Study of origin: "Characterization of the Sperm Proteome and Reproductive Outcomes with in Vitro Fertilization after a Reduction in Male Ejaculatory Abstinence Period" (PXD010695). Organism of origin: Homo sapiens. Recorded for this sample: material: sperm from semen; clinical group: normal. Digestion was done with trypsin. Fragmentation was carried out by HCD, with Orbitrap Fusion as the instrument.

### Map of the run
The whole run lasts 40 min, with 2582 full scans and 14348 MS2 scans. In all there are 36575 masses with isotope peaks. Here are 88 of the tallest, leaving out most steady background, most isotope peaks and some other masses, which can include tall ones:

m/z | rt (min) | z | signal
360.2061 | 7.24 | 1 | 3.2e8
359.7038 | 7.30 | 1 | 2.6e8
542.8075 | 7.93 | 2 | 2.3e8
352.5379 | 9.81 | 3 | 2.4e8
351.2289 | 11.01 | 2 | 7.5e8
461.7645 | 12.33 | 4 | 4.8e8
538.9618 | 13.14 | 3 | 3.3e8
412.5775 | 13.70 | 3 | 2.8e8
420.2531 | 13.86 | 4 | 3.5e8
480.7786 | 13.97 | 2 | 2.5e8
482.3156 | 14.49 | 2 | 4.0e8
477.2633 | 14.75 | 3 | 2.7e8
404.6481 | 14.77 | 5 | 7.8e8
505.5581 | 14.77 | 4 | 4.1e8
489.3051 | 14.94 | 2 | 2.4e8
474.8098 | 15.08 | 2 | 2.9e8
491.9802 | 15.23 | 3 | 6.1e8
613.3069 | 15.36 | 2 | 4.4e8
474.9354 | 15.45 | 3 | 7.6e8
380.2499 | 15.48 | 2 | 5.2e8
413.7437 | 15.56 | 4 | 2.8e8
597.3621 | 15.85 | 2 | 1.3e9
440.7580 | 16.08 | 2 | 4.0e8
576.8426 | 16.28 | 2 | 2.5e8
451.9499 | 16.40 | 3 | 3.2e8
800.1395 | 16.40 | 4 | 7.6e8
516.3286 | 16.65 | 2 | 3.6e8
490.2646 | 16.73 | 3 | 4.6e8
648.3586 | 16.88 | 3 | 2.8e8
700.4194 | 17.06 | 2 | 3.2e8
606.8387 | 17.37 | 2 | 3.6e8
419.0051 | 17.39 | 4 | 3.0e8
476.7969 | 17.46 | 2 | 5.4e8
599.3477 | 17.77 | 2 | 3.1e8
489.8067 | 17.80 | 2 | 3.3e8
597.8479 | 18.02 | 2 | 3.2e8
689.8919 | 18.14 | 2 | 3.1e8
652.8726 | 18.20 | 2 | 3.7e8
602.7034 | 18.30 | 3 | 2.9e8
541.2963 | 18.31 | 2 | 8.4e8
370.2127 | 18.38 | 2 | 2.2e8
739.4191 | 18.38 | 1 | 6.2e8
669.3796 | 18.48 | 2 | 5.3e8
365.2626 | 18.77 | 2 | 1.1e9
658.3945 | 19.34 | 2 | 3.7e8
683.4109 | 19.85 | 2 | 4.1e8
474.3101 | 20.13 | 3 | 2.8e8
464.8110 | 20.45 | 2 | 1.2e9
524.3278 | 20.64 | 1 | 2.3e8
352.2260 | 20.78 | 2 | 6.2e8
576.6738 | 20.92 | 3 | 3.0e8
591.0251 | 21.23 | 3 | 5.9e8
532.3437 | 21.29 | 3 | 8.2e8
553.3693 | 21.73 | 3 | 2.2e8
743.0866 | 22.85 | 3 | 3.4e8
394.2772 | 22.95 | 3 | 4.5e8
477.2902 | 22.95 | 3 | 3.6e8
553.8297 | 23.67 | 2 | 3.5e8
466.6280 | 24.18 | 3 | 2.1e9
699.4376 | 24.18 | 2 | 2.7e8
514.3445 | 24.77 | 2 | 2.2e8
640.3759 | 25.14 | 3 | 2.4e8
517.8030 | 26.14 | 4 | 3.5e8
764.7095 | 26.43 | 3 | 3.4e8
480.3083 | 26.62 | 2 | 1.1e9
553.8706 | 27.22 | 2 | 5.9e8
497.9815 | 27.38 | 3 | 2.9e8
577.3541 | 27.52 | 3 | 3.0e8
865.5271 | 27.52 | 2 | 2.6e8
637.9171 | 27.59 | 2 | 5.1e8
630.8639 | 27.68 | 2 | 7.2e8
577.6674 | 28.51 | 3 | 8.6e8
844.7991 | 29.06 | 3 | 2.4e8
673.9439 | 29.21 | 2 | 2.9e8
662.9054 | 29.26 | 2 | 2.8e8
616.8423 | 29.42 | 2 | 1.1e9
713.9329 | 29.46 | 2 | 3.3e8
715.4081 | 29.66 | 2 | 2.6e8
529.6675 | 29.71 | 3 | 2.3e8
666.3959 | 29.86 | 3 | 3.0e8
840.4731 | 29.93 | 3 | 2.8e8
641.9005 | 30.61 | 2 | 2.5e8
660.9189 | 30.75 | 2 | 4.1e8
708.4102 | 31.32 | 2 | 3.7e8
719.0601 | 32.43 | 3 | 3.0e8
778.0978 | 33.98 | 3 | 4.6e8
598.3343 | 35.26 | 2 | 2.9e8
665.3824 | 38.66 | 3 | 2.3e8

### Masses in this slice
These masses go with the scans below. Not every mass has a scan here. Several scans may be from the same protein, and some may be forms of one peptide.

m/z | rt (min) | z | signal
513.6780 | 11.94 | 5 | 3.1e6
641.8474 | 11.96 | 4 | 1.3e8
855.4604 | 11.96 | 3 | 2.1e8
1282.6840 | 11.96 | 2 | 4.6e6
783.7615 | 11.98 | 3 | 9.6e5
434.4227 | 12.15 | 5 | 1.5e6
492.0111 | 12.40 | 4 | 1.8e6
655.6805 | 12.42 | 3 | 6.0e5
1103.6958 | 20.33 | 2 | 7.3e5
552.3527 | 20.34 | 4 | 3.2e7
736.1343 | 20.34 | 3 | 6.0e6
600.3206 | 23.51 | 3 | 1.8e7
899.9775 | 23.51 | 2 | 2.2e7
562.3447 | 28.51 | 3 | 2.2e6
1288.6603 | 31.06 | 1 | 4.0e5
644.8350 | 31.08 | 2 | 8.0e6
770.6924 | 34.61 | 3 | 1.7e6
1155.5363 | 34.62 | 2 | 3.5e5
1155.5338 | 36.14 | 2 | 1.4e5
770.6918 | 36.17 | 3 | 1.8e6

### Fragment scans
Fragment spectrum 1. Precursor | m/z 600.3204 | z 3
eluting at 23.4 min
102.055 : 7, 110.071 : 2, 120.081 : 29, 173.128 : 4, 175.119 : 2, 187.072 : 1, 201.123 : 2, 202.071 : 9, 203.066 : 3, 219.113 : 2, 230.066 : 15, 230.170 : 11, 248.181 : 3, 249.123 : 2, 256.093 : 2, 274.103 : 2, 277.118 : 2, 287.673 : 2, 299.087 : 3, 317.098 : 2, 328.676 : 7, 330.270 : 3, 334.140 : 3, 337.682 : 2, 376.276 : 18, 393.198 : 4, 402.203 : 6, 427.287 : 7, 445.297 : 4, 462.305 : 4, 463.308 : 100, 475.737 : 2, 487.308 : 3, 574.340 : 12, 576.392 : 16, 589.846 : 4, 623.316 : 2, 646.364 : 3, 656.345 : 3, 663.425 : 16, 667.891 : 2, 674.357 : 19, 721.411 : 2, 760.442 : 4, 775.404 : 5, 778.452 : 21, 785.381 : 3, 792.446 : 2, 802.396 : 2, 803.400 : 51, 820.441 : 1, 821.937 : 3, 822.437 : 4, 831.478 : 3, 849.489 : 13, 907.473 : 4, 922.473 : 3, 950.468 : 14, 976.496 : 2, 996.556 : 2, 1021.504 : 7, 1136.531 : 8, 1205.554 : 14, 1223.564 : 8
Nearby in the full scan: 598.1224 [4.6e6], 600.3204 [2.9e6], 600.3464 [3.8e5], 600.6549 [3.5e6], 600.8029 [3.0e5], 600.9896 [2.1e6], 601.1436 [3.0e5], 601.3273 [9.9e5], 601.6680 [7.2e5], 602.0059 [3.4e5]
Putative peptide: [TMT6plex]-ESK[Succinyl]EFADSISK[TMT6plex]
Reliability: 0.90
Not ruled out: none
Source protein: A-kinase anchor protein 4 (AKAP4, Q5JQC9)
Labelled peaks:
y1 376.276
y2 463.308
y3 576.392
y4 663.425
y5 778.452
y6 849.489
y7 996.556
b3 674.357
b3²⁺ 337.682
b4 803.400
b4²⁺ 402.203
b5 950.468
b5²⁺ 475.737
b6 1021.504
b7 1136.531
b8 1223.564
y2-H2O 445.297
y5-H2O 760.442
y6-H2O 831.478
b3-H2O 656.345
b3-H2O²⁺ 328.676
b4-H2O 785.381
b4-H2O²⁺ 393.198
b8-H2O 1205.554
a3 646.364
a4 775.404
a5 922.473
int. SI-CO 173.128
int. AD 187.072
int. SI 201.123
int. DS 203.066
int. FA 219.113
int. EF-CO 249.123
int. ADS-H2O 256.093
int. ADS 274.103
int. EF 277.118
int. FAD 334.140
imm E 102.055
imm F 120.081
whole tag 230.170

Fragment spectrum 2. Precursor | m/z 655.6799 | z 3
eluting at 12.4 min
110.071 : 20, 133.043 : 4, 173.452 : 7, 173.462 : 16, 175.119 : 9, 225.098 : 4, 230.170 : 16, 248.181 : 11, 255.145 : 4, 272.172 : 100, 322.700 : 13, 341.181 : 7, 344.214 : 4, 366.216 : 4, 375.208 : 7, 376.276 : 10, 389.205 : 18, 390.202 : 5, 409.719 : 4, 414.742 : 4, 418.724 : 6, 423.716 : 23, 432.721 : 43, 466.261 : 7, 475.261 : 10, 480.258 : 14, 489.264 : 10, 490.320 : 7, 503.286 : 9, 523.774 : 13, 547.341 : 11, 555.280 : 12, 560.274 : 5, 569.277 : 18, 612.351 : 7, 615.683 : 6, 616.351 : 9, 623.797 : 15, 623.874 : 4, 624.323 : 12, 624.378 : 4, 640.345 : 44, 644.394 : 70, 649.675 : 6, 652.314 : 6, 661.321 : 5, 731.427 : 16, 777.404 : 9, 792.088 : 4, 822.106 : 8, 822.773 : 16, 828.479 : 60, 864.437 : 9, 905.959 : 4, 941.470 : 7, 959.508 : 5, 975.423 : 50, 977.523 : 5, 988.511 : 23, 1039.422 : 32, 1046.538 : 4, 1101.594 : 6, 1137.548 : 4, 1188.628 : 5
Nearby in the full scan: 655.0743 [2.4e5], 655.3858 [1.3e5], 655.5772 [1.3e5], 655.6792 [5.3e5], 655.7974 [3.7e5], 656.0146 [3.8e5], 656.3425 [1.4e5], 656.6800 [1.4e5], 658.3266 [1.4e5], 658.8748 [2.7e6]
Putative peptide: [TMT6plex]-C[Carbamidomethyl]LHHSIC[Carbamidomethyl]PSPGNK[TMT6plex]
Reliability: 0.99
Not ruled out: none
Source protein: A-kinase anchor protein 4 (AKAP4, Q5JQC9)
Labelled peaks:
y1 376.276
y2 490.320
y3 547.341
y4 644.394
y4²⁺ 322.700
y5 731.427
y5²⁺ 366.216
y6 828.479
y6²⁺ 414.742
y7 988.511
y8 1101.594
y9 1188.628
b1 390.202
b2 503.286
b3 640.345
b4 777.404
b4²⁺ 389.205
b5 864.437
b5²⁺ 432.721
b6 977.523
b6²⁺ 489.264
b7 1137.548
b7²⁺ 569.277
b9²⁺ 661.321
b5-H2O²⁺ 423.716
b6-H2O 959.508
b6-H2O²⁺ 480.258
b7-H2O²⁺ 560.274
b9-H2O²⁺ 652.314
a3 612.351
p-H2O³⁺ 649.675
int. HS 225.098
imm H 110.071
imm C(cam) 133.043
whole tag 230.170

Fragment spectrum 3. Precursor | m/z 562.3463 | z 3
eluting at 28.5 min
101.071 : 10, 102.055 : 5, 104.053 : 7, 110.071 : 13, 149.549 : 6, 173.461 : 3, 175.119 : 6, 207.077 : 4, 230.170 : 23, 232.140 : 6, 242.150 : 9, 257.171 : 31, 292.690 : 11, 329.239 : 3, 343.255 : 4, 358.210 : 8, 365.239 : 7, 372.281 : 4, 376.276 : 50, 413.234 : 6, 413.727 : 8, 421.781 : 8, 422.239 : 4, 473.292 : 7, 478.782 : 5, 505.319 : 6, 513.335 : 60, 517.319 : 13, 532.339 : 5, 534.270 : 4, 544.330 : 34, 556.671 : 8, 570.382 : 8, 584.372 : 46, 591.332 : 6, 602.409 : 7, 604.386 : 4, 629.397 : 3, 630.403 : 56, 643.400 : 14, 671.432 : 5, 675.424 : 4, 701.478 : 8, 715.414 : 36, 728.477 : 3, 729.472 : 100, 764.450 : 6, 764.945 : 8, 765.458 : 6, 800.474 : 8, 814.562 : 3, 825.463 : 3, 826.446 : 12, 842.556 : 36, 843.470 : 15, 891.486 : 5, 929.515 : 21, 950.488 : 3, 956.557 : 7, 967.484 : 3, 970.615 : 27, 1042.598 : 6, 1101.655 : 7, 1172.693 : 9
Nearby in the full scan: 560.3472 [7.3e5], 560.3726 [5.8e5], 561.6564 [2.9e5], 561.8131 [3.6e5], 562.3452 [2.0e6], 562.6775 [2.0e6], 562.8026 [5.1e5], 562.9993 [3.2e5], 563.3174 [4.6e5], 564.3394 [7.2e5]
Putative peptide: [TMT6plex]-LSSLVIQMAHK[TMT6plex]
Reliability: 0.99
Not ruled out: none
Source protein: A-kinase anchor protein 4 (AKAP4, Q5JQC9)
Labelled peaks:
y1 376.276
y2 513.335
y2²⁺ 257.171
y3 584.372
y3²⁺ 292.690
y4 715.414
y4²⁺ 358.210
y5 843.470
y5²⁺ 422.239
y6 956.557
y6²⁺ 478.782
b1 343.255
b3 517.319
b4 630.403
b5 729.472
b6 842.556
b7 970.615
b8 1101.655
b9 1172.693
y5-NH3 826.446
y5-NH3²⁺ 413.727
a4 602.409
a5 701.478
a6 814.562
p-NH3³⁺ 556.671
int. IQ 242.150
imm Q 101.071
imm M 104.053
imm H 110.071
whole tag 230.170

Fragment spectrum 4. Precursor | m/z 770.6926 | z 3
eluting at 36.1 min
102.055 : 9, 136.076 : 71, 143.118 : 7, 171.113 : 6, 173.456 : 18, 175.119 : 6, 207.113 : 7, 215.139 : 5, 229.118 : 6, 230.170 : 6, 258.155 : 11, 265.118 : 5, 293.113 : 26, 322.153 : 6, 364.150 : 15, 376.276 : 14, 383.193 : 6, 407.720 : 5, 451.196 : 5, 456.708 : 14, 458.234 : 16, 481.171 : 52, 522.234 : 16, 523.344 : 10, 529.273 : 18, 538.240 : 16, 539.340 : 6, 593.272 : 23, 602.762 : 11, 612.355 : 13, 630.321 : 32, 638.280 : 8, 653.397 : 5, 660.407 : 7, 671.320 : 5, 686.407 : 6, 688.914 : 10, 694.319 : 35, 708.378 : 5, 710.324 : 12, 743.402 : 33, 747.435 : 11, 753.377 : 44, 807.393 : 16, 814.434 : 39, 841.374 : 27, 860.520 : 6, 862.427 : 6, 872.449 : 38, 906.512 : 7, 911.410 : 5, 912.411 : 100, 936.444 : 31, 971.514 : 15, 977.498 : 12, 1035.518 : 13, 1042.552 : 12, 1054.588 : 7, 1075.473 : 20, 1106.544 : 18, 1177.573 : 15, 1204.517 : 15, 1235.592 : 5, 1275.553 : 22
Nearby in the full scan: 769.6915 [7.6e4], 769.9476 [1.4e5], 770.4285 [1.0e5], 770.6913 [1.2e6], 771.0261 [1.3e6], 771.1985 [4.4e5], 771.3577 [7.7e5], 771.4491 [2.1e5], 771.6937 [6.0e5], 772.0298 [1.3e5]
Putative peptide: [TMT6plex]-IAS[Phospho]EMAYEAVELTAAEM[Oxidation]R
Reliability: 0.90
Not ruled out: none
Source protein: A-kinase anchor protein 4 (AKAP4, Q5JQC9)
Labelled peaks:
y1 175.119
y2 322.153
y3 451.196
y4 522.234
y5 593.272
y6 694.319
y8 936.444
y9 1035.518
y10 1106.544
y11 1235.592
b5 841.374
b6 912.411
b7 1075.473
b8 1204.517
b9 1275.553
y2-CH4SO 258.155
y4-CH4SO 458.234
y5-CH4SO 529.273
y6-CH4SO 630.321
y8-CH4SO 872.449
y9-CH4SO 971.514
y10-CH4SO 1042.552
b4-H3PO4 612.355
b5-H3PO4 743.402
b6-H3PO4 814.434
b7-H3PO4 977.498
b9-H3PO4 1177.573
int. AV-CO 143.118
int. AV 171.113
int. LT 215.139
int. VE 229.118
int. YE-CO 265.118
int. YE 293.113
int. AYE 364.150
imm E 102.055
imm Y 136.076
whole tag 230.170

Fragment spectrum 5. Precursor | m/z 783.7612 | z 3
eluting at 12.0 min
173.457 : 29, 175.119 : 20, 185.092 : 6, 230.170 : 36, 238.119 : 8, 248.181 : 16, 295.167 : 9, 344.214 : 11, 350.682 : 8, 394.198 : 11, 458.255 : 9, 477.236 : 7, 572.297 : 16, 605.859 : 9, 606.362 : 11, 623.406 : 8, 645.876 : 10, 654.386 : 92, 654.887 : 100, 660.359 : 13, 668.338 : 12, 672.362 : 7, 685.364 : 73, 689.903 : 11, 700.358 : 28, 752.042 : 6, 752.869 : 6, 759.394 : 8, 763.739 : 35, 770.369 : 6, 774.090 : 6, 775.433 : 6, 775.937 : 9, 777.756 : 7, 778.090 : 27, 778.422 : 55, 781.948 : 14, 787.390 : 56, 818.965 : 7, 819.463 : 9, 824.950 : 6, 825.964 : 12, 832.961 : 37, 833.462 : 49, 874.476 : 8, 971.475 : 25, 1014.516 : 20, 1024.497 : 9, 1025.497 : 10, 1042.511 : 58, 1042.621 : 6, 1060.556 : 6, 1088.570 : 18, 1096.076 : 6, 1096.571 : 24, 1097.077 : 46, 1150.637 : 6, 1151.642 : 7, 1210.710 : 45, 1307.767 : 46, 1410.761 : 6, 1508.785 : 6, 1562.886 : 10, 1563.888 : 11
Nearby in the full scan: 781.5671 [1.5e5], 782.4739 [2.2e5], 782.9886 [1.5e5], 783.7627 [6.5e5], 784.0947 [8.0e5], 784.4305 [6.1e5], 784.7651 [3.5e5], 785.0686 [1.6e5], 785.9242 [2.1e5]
Putative peptide: [TMT6plex]-NNNQSPSAPPAK[TMT6plex]PPSTQR
Reliability: 0.99
Not ruled out: none
Source protein: A-kinase anchor protein 4 (AKAP4, Q5JQC9)
Labelled peaks:
y1 175.119
y6 685.364
y7 1042.621
y9 1210.710
y9²⁺ 605.859
y10 1307.767
y10²⁺ 654.386
y11²⁺ 689.903
y13 1562.886
y13²⁺ 781.948
b1 344.214
b2 458.255
b3 572.297
b4 700.358
b5 787.390
b7 971.475
b8 1042.511
b12²⁺ 832.961
y6-NH3 668.338
y10-NH3²⁺ 645.876
b5-NH3 770.369
b8-H2O 1024.497
a4 672.362
a5 759.394
a8 1014.516
p-H2O³⁺ 777.756
p-NH3³⁺ 778.090
int. SP 185.092
int. PPAK[TMT6plex] 623.406
whole tag 230.170
y9²⁺ isotope 606.362
y10²⁺ isotope 654.887
p-NH3³⁺ isotope 778.422
b12²⁺ isotope 833.462
b8-H2O isotope 1025.497
y13 isotope 1563.888

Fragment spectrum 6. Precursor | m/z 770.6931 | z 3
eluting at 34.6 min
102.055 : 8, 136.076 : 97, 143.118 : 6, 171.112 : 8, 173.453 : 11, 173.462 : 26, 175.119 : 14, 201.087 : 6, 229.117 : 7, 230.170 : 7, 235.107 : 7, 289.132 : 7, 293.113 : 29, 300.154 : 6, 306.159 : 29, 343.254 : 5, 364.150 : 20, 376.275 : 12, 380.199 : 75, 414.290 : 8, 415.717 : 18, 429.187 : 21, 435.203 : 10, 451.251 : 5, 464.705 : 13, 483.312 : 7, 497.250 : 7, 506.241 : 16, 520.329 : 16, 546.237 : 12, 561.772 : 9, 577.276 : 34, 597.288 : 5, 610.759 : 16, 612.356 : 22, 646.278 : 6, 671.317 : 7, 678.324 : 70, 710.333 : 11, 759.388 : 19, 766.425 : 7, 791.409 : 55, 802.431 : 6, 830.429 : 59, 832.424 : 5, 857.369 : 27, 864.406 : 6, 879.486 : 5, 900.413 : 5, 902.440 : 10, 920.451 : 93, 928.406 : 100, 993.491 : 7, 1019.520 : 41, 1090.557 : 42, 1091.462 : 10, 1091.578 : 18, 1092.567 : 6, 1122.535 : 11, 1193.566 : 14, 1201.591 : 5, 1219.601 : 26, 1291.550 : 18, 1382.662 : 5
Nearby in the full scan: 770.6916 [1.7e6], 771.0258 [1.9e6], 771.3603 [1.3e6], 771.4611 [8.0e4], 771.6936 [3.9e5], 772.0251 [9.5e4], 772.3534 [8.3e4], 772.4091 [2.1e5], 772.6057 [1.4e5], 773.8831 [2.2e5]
Putative peptide: [TMT6plex]-IAS[Phospho]EM[Oxidation]AYEAVELTAAEMR
Reliability: 0.99
Not ruled out: none
Source protein: A-kinase anchor protein 4 (AKAP4, Q5JQC9)
Labelled peaks:
y1 175.119
y2 306.159
y3 435.203
y4 506.241
y5 577.276
y6 678.324
y7 791.409
y8 920.451
y9 1019.520
y10 1090.557
y11 1219.601
y12 1382.662
b1 343.254
b2 414.290
b4 710.333
b5 857.369
b6 928.406
b7 1091.462
b9 1291.550
y2-NH3 289.132
y8-H2O 902.440
y11-H2O 1201.591
b3-H3PO4 483.312
b4-H3PO4 612.356
b5-H3PO4 759.388
b6-H3PO4 830.429
b6-CH4SO 864.406
b7-H3PO4 993.491
b8-H3PO4 1122.535
b9-H3PO4 1193.566
a6 900.413
int. AV-CO 143.118
int. AV 171.112
int. EA 201.087
int. VE 229.117
int. AY 235.107
int. YE 293.113
int. EAV 300.154
int. AYE 364.150
imm E 102.055
imm Y 136.076
whole tag 230.170

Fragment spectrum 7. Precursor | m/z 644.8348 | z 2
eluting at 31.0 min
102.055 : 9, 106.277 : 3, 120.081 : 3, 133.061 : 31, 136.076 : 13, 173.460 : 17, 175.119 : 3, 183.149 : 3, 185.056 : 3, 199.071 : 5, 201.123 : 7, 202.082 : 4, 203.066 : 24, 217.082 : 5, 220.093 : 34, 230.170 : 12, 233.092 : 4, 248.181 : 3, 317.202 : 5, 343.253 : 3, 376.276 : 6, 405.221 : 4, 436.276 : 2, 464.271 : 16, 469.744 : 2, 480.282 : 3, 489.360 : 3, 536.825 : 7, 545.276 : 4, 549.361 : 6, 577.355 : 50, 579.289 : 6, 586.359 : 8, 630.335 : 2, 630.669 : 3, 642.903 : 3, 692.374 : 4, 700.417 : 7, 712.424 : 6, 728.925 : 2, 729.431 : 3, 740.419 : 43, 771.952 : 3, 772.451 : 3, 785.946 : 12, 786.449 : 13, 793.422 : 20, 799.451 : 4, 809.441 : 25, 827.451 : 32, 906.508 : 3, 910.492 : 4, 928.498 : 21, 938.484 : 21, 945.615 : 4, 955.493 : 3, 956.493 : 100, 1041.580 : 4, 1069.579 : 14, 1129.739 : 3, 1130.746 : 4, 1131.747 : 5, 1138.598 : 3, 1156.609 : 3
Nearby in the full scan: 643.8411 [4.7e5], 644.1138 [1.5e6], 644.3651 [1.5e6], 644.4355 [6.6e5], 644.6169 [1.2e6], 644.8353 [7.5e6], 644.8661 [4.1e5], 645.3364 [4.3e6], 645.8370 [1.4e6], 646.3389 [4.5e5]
Putative peptide: [TMT6plex]-SFLYSELSN
Reliability: 0.99
Not ruled out: none
Source protein: A-kinase anchor protein 4 (AKAP4, Q5JQC9)
Labelled peaks:
y1 133.061
y2 220.093
b1 317.202
b2 464.271
b3 577.355
b4 740.419
b5 827.451
b6 956.493
b7 1069.579
b8 1156.609
y2-H2O 202.082
y2-NH3 203.066
b5-H2O 809.441
b6-H2O 938.484
b8-H2O 1138.598
a2 436.276
a3 549.361
a4 712.424
a5 799.451
a6 928.498
a7 1041.580
int. SE-H2O 199.071
int. LS 201.123
int. SE 217.082
imm E 102.055
imm F 120.081
imm Y 136.076
whole tag 230.170

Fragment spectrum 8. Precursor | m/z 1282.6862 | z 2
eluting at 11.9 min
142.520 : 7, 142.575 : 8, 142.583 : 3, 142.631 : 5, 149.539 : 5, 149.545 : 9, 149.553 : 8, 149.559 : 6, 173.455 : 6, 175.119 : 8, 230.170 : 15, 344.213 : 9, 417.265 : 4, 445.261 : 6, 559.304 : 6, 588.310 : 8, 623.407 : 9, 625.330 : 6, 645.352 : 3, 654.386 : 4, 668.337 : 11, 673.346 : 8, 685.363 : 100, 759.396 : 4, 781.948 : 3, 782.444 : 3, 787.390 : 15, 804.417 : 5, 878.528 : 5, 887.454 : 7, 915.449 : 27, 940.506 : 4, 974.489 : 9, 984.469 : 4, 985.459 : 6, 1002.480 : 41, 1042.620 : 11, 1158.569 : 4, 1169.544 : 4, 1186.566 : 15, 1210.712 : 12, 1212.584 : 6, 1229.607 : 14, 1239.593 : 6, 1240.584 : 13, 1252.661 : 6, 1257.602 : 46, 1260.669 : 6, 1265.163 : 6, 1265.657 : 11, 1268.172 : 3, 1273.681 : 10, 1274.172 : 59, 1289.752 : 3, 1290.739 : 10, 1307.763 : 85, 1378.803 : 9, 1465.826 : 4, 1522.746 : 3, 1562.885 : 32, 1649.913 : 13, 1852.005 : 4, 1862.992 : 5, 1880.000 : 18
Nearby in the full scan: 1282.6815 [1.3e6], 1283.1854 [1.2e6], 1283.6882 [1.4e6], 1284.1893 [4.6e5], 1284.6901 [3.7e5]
Compared with scan 5, this peptide measures about 215.10 Da heavier. The two peak together, so the shorter may have broken off the longer in the ion source. Shared peaks include that scan's y1, y6, y7, y9, y10, y10²⁺, y13 and y13²⁺. Shifted by that mass: that scan's b2 to 673.346 (b4 here), b3 to 787.390 (b5 here), b4 to 915.449 (b6 here), b5 to 1002.480 (b7 here), b7 to 1186.566 (b9 here).
Putative peptide: [TMT6plex]-NTNNNQSPSAPPAK[TMT6plex]PPSTQR
Reliability: 0.99
Not ruled out: none
Source protein: A-kinase anchor protein 4 (AKAP4, Q5JQC9)
Labelled peaks:
y1 175.119
y5 588.310
y6 685.363
y7 1042.620
y9 1210.712
y10 1307.763
y10²⁺ 654.386
y11 1378.803
y12 1465.826
y13 1562.885
y13²⁺ 781.948
y14 1649.913
b1 344.213
b2 445.261
b3 559.304
b4 673.346
b5 787.390
b6 915.449
b7 1002.480
b9 1186.566
b10 1257.602
b13 1522.746
b14 1880.000
b14²⁺ 940.506
y6-NH3 668.337
y10-H2O 1289.752
y10-NH3 1290.739
b7-H2O 984.469
b7-NH3 985.459
b9-NH3 1169.544
b10-H2O 1239.593
b10-NH3 1240.584
b14-NH3 1862.992
a2 417.265
a4 645.352
a5 759.396
a6 887.454
a7 974.489
a9 1158.569
a10 1229.607
a14 1852.005
p-H2O²⁺ 1273.681
p-NH3²⁺ 1274.172
int. PPAK[TMT6plex] 623.407
whole tag 230.170
y13²⁺ isotope 782.444

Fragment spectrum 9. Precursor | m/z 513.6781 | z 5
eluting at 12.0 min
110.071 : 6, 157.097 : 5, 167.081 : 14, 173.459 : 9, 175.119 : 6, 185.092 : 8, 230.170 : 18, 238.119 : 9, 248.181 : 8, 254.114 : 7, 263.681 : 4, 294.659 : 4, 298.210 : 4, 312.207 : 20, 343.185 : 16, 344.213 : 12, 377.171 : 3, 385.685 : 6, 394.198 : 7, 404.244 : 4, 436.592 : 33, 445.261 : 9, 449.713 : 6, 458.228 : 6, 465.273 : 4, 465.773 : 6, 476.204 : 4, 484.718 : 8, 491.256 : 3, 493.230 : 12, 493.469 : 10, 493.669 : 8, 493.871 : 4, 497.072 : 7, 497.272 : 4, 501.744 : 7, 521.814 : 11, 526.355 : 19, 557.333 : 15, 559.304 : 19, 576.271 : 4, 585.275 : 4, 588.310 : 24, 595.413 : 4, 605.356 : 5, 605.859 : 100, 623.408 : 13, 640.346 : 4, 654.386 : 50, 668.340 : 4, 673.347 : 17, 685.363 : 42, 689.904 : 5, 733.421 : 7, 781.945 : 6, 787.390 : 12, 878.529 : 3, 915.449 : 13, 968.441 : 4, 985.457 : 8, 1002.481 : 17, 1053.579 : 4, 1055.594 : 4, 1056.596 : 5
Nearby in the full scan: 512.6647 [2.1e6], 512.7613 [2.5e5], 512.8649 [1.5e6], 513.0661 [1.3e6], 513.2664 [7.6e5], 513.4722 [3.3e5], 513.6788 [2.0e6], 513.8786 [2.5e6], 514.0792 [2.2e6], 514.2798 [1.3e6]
The same neutral mass as scan 8, in a different charge state and at about the same time. The peaks in common include that scan's b5, b6, b7, y1, y5, y6, y10²⁺ and y13²⁺.
Putative peptide: [TMT6plex]-NTNNNQSPSAPPAK[TMT6plex]PPSTQR
Reliability: 0.99
Not ruled out: none
Source protein: A-kinase anchor protein 4 (AKAP4, Q5JQC9)
Labelled peaks:
y1 175.119
y4 491.256
y5 588.310
y5²⁺ 294.659
y6 685.363
y6²⁺ 343.185
y7²⁺ 521.814
y8²⁺ 557.333
y9²⁺ 605.859
y9³⁺ 404.244
y10²⁺ 654.386
y10³⁺ 436.592
y11²⁺ 689.904
y12²⁺ 733.421
y13²⁺ 781.945
b1 344.213
b2 445.261
b3 559.304
b4 673.347
b5 787.390
b6 915.449
b7 1002.481
y6-NH3 668.340
b7-NH3 985.457
int. SP-CO 157.097
int. SP-H2O 167.081
int. SP 185.092
int. PAK[TMT6plex] 526.355
int. PPAK[TMT6plex] 623.408
whole tag 230.170

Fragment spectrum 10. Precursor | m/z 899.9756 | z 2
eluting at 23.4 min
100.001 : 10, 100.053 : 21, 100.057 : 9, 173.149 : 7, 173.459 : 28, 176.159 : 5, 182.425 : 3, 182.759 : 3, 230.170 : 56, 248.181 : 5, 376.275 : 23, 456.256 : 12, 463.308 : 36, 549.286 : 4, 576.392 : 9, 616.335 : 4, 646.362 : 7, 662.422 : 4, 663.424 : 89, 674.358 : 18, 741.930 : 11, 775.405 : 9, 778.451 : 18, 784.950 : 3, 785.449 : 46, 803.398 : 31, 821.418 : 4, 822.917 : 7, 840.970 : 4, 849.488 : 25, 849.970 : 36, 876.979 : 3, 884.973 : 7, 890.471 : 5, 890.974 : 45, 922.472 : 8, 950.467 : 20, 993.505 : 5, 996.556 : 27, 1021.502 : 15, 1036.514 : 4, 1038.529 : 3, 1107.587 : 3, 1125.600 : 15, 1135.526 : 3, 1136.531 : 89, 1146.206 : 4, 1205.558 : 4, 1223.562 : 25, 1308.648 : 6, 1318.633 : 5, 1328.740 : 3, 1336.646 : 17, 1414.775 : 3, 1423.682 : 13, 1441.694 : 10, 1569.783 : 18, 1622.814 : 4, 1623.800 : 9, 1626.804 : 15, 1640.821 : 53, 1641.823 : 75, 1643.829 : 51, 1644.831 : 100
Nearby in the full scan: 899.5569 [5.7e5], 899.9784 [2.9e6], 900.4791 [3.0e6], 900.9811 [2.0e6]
Same neutral mass as scan 1, in a different charge state and at about the same time. Recurring here: that scan's b8, y1, y2, y3, y4, y5, y6 and y7.
Putative peptide: [TMT6plex]-ESK[Succinyl]EFADSISK[TMT6plex]
Reliability: 0.90
Not ruled out: none
Source protein: A-kinase anchor protein 4 (AKAP4, Q5JQC9)
Labelled peaks:
y1 376.275
y2 463.308
y3 576.392
y4 663.424
y5 778.451
y6 849.488
y7 996.556
y8 1125.600
b3 674.358
b4 803.398
b5 950.467
b6 1021.502
b7 1136.531
b8 1223.562
b9 1336.646
b10 1423.682
y8-H2O 1107.587
b8-H2O 1205.558
b9-H2O 1318.633
a3 646.362
a4 775.405
a5 922.472
a6 993.505
a9 1308.648
p-H2O²⁺ 890.974
whole tag 230.170

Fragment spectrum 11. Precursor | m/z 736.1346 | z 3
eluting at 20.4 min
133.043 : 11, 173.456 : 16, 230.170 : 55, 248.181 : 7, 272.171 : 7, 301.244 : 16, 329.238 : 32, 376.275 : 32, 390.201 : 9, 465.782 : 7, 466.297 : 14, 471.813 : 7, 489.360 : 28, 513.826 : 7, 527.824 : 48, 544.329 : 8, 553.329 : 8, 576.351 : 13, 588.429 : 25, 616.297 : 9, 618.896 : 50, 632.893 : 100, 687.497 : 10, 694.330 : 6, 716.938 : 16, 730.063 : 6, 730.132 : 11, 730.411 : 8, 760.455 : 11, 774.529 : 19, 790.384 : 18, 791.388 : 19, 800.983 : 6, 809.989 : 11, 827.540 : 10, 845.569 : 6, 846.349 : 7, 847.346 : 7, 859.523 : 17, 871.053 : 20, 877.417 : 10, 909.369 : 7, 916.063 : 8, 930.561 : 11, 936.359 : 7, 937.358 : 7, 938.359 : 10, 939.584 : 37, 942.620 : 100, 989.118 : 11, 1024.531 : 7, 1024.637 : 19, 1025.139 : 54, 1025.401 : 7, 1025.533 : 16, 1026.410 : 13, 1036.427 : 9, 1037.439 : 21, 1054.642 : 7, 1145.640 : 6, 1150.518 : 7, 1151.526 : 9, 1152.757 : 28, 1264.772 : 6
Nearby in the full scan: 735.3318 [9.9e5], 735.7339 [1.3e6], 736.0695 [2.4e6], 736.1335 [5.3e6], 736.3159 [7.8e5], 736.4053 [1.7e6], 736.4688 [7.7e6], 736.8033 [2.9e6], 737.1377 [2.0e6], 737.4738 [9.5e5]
Putative peptide: [TMT6plex]-VHSSGK[TMT6plex]PIPASVVLK[TMT6plex]
Reliability: 0.99
Not ruled out: none
Source protein: A-kinase anchor protein 4 (AKAP4, Q5JQC9)
Labelled peaks:
y1 376.275
y2 489.360
y3 588.429
y4 687.497
y5 774.529
y6 845.569
y7 942.620
y7²⁺ 471.813
y9 1152.757
y12²⁺ 827.540
y13²⁺ 871.053
y14²⁺ 939.584
b1 329.238
b2 466.297
b3 553.329
b6 1054.642
b6²⁺ 527.824
b7²⁺ 576.351
b8 1264.772
b8²⁺ 632.893
b10²⁺ 716.938
b11²⁺ 760.455
b12²⁺ 809.989
b13²⁺ 859.523
b14²⁺ 916.063
b12-H2O²⁺ 800.983
a1 301.244
p-H2O³⁺ 730.132
whole tag 230.170

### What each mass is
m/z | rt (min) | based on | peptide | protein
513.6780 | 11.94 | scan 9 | [TMT6plex]-NTNNNQSPSAPPAK[TMT6plex]PPSTQR | AKAP4
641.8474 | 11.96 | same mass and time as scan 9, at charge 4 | [TMT6plex]-NTNNNQSPSAPPAK[TMT6plex]PPSTQR | AKAP4
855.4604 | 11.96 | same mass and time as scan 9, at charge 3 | [TMT6plex]-NTNNNQSPSAPPAK[TMT6plex]PPSTQR | AKAP4
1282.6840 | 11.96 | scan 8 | [TMT6plex]-NTNNNQSPSAPPAK[TMT6plex]PPSTQR | AKAP4
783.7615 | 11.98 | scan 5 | [TMT6plex]-NNNQSPSAPPAK[TMT6plex]PPSTQR | AKAP4
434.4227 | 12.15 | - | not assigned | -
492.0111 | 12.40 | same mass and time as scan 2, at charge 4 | [TMT6plex]-C[Carbamidomethyl]LHHSIC[Carbamidomethyl]PSPGNK[TMT6plex] | AKAP4
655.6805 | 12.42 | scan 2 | [TMT6plex]-C[Carbamidomethyl]LHHSIC[Carbamidomethyl]PSPGNK[TMT6plex] | AKAP4
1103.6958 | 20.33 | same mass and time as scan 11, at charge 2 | [TMT6plex]-VHSSGK[TMT6plex]PIPASVVLK[TMT6plex] | AKAP4
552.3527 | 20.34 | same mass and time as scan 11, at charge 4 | [TMT6plex]-VHSSGK[TMT6plex]PIPASVVLK[TMT6plex] | AKAP4
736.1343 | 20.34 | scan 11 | [TMT6plex]-VHSSGK[TMT6plex]PIPASVVLK[TMT6plex] | AKAP4
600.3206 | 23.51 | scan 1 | [TMT6plex]-ESK[Succinyl]EFADSISK[TMT6plex] | AKAP4
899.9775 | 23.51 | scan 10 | [TMT6plex]-ESK[Succinyl]EFADSISK[TMT6plex] | AKAP4
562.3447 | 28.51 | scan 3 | [TMT6plex]-LSSLVIQMAHK[TMT6plex] | AKAP4
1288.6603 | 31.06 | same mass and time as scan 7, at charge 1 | [TMT6plex]-SFLYSELSN | AKAP4
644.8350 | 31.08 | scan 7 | [TMT6plex]-SFLYSELSN | AKAP4
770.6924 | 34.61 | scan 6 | [TMT6plex]-IAS[Phospho]EM[Oxidation]AYEAVELTAAEMR | AKAP4
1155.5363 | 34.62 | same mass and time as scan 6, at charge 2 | [TMT6plex]-IAS[Phospho]EM[Oxidation]AYEAVELTAAEMR | AKAP4
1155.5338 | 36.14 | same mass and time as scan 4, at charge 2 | [TMT6plex]-IAS[Phospho]EMAYEAVELTAAEM[Oxidation]R | AKAP4
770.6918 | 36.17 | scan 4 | [TMT6plex]-IAS[Phospho]EMAYEAVELTAAEM[Oxidation]R | AKAP4

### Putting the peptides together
- Scans 1, 2, 3, 4, 5, 6, 7, 8, 9, 10 and 11: 8 peptides of A-kinase anchor protein 4 (AKAP4, Q5JQC9). These scans cover residues 184-203, 224-234, 246-258, 270-287, 300-308, 321-331 and 354-368 of its 854 residues.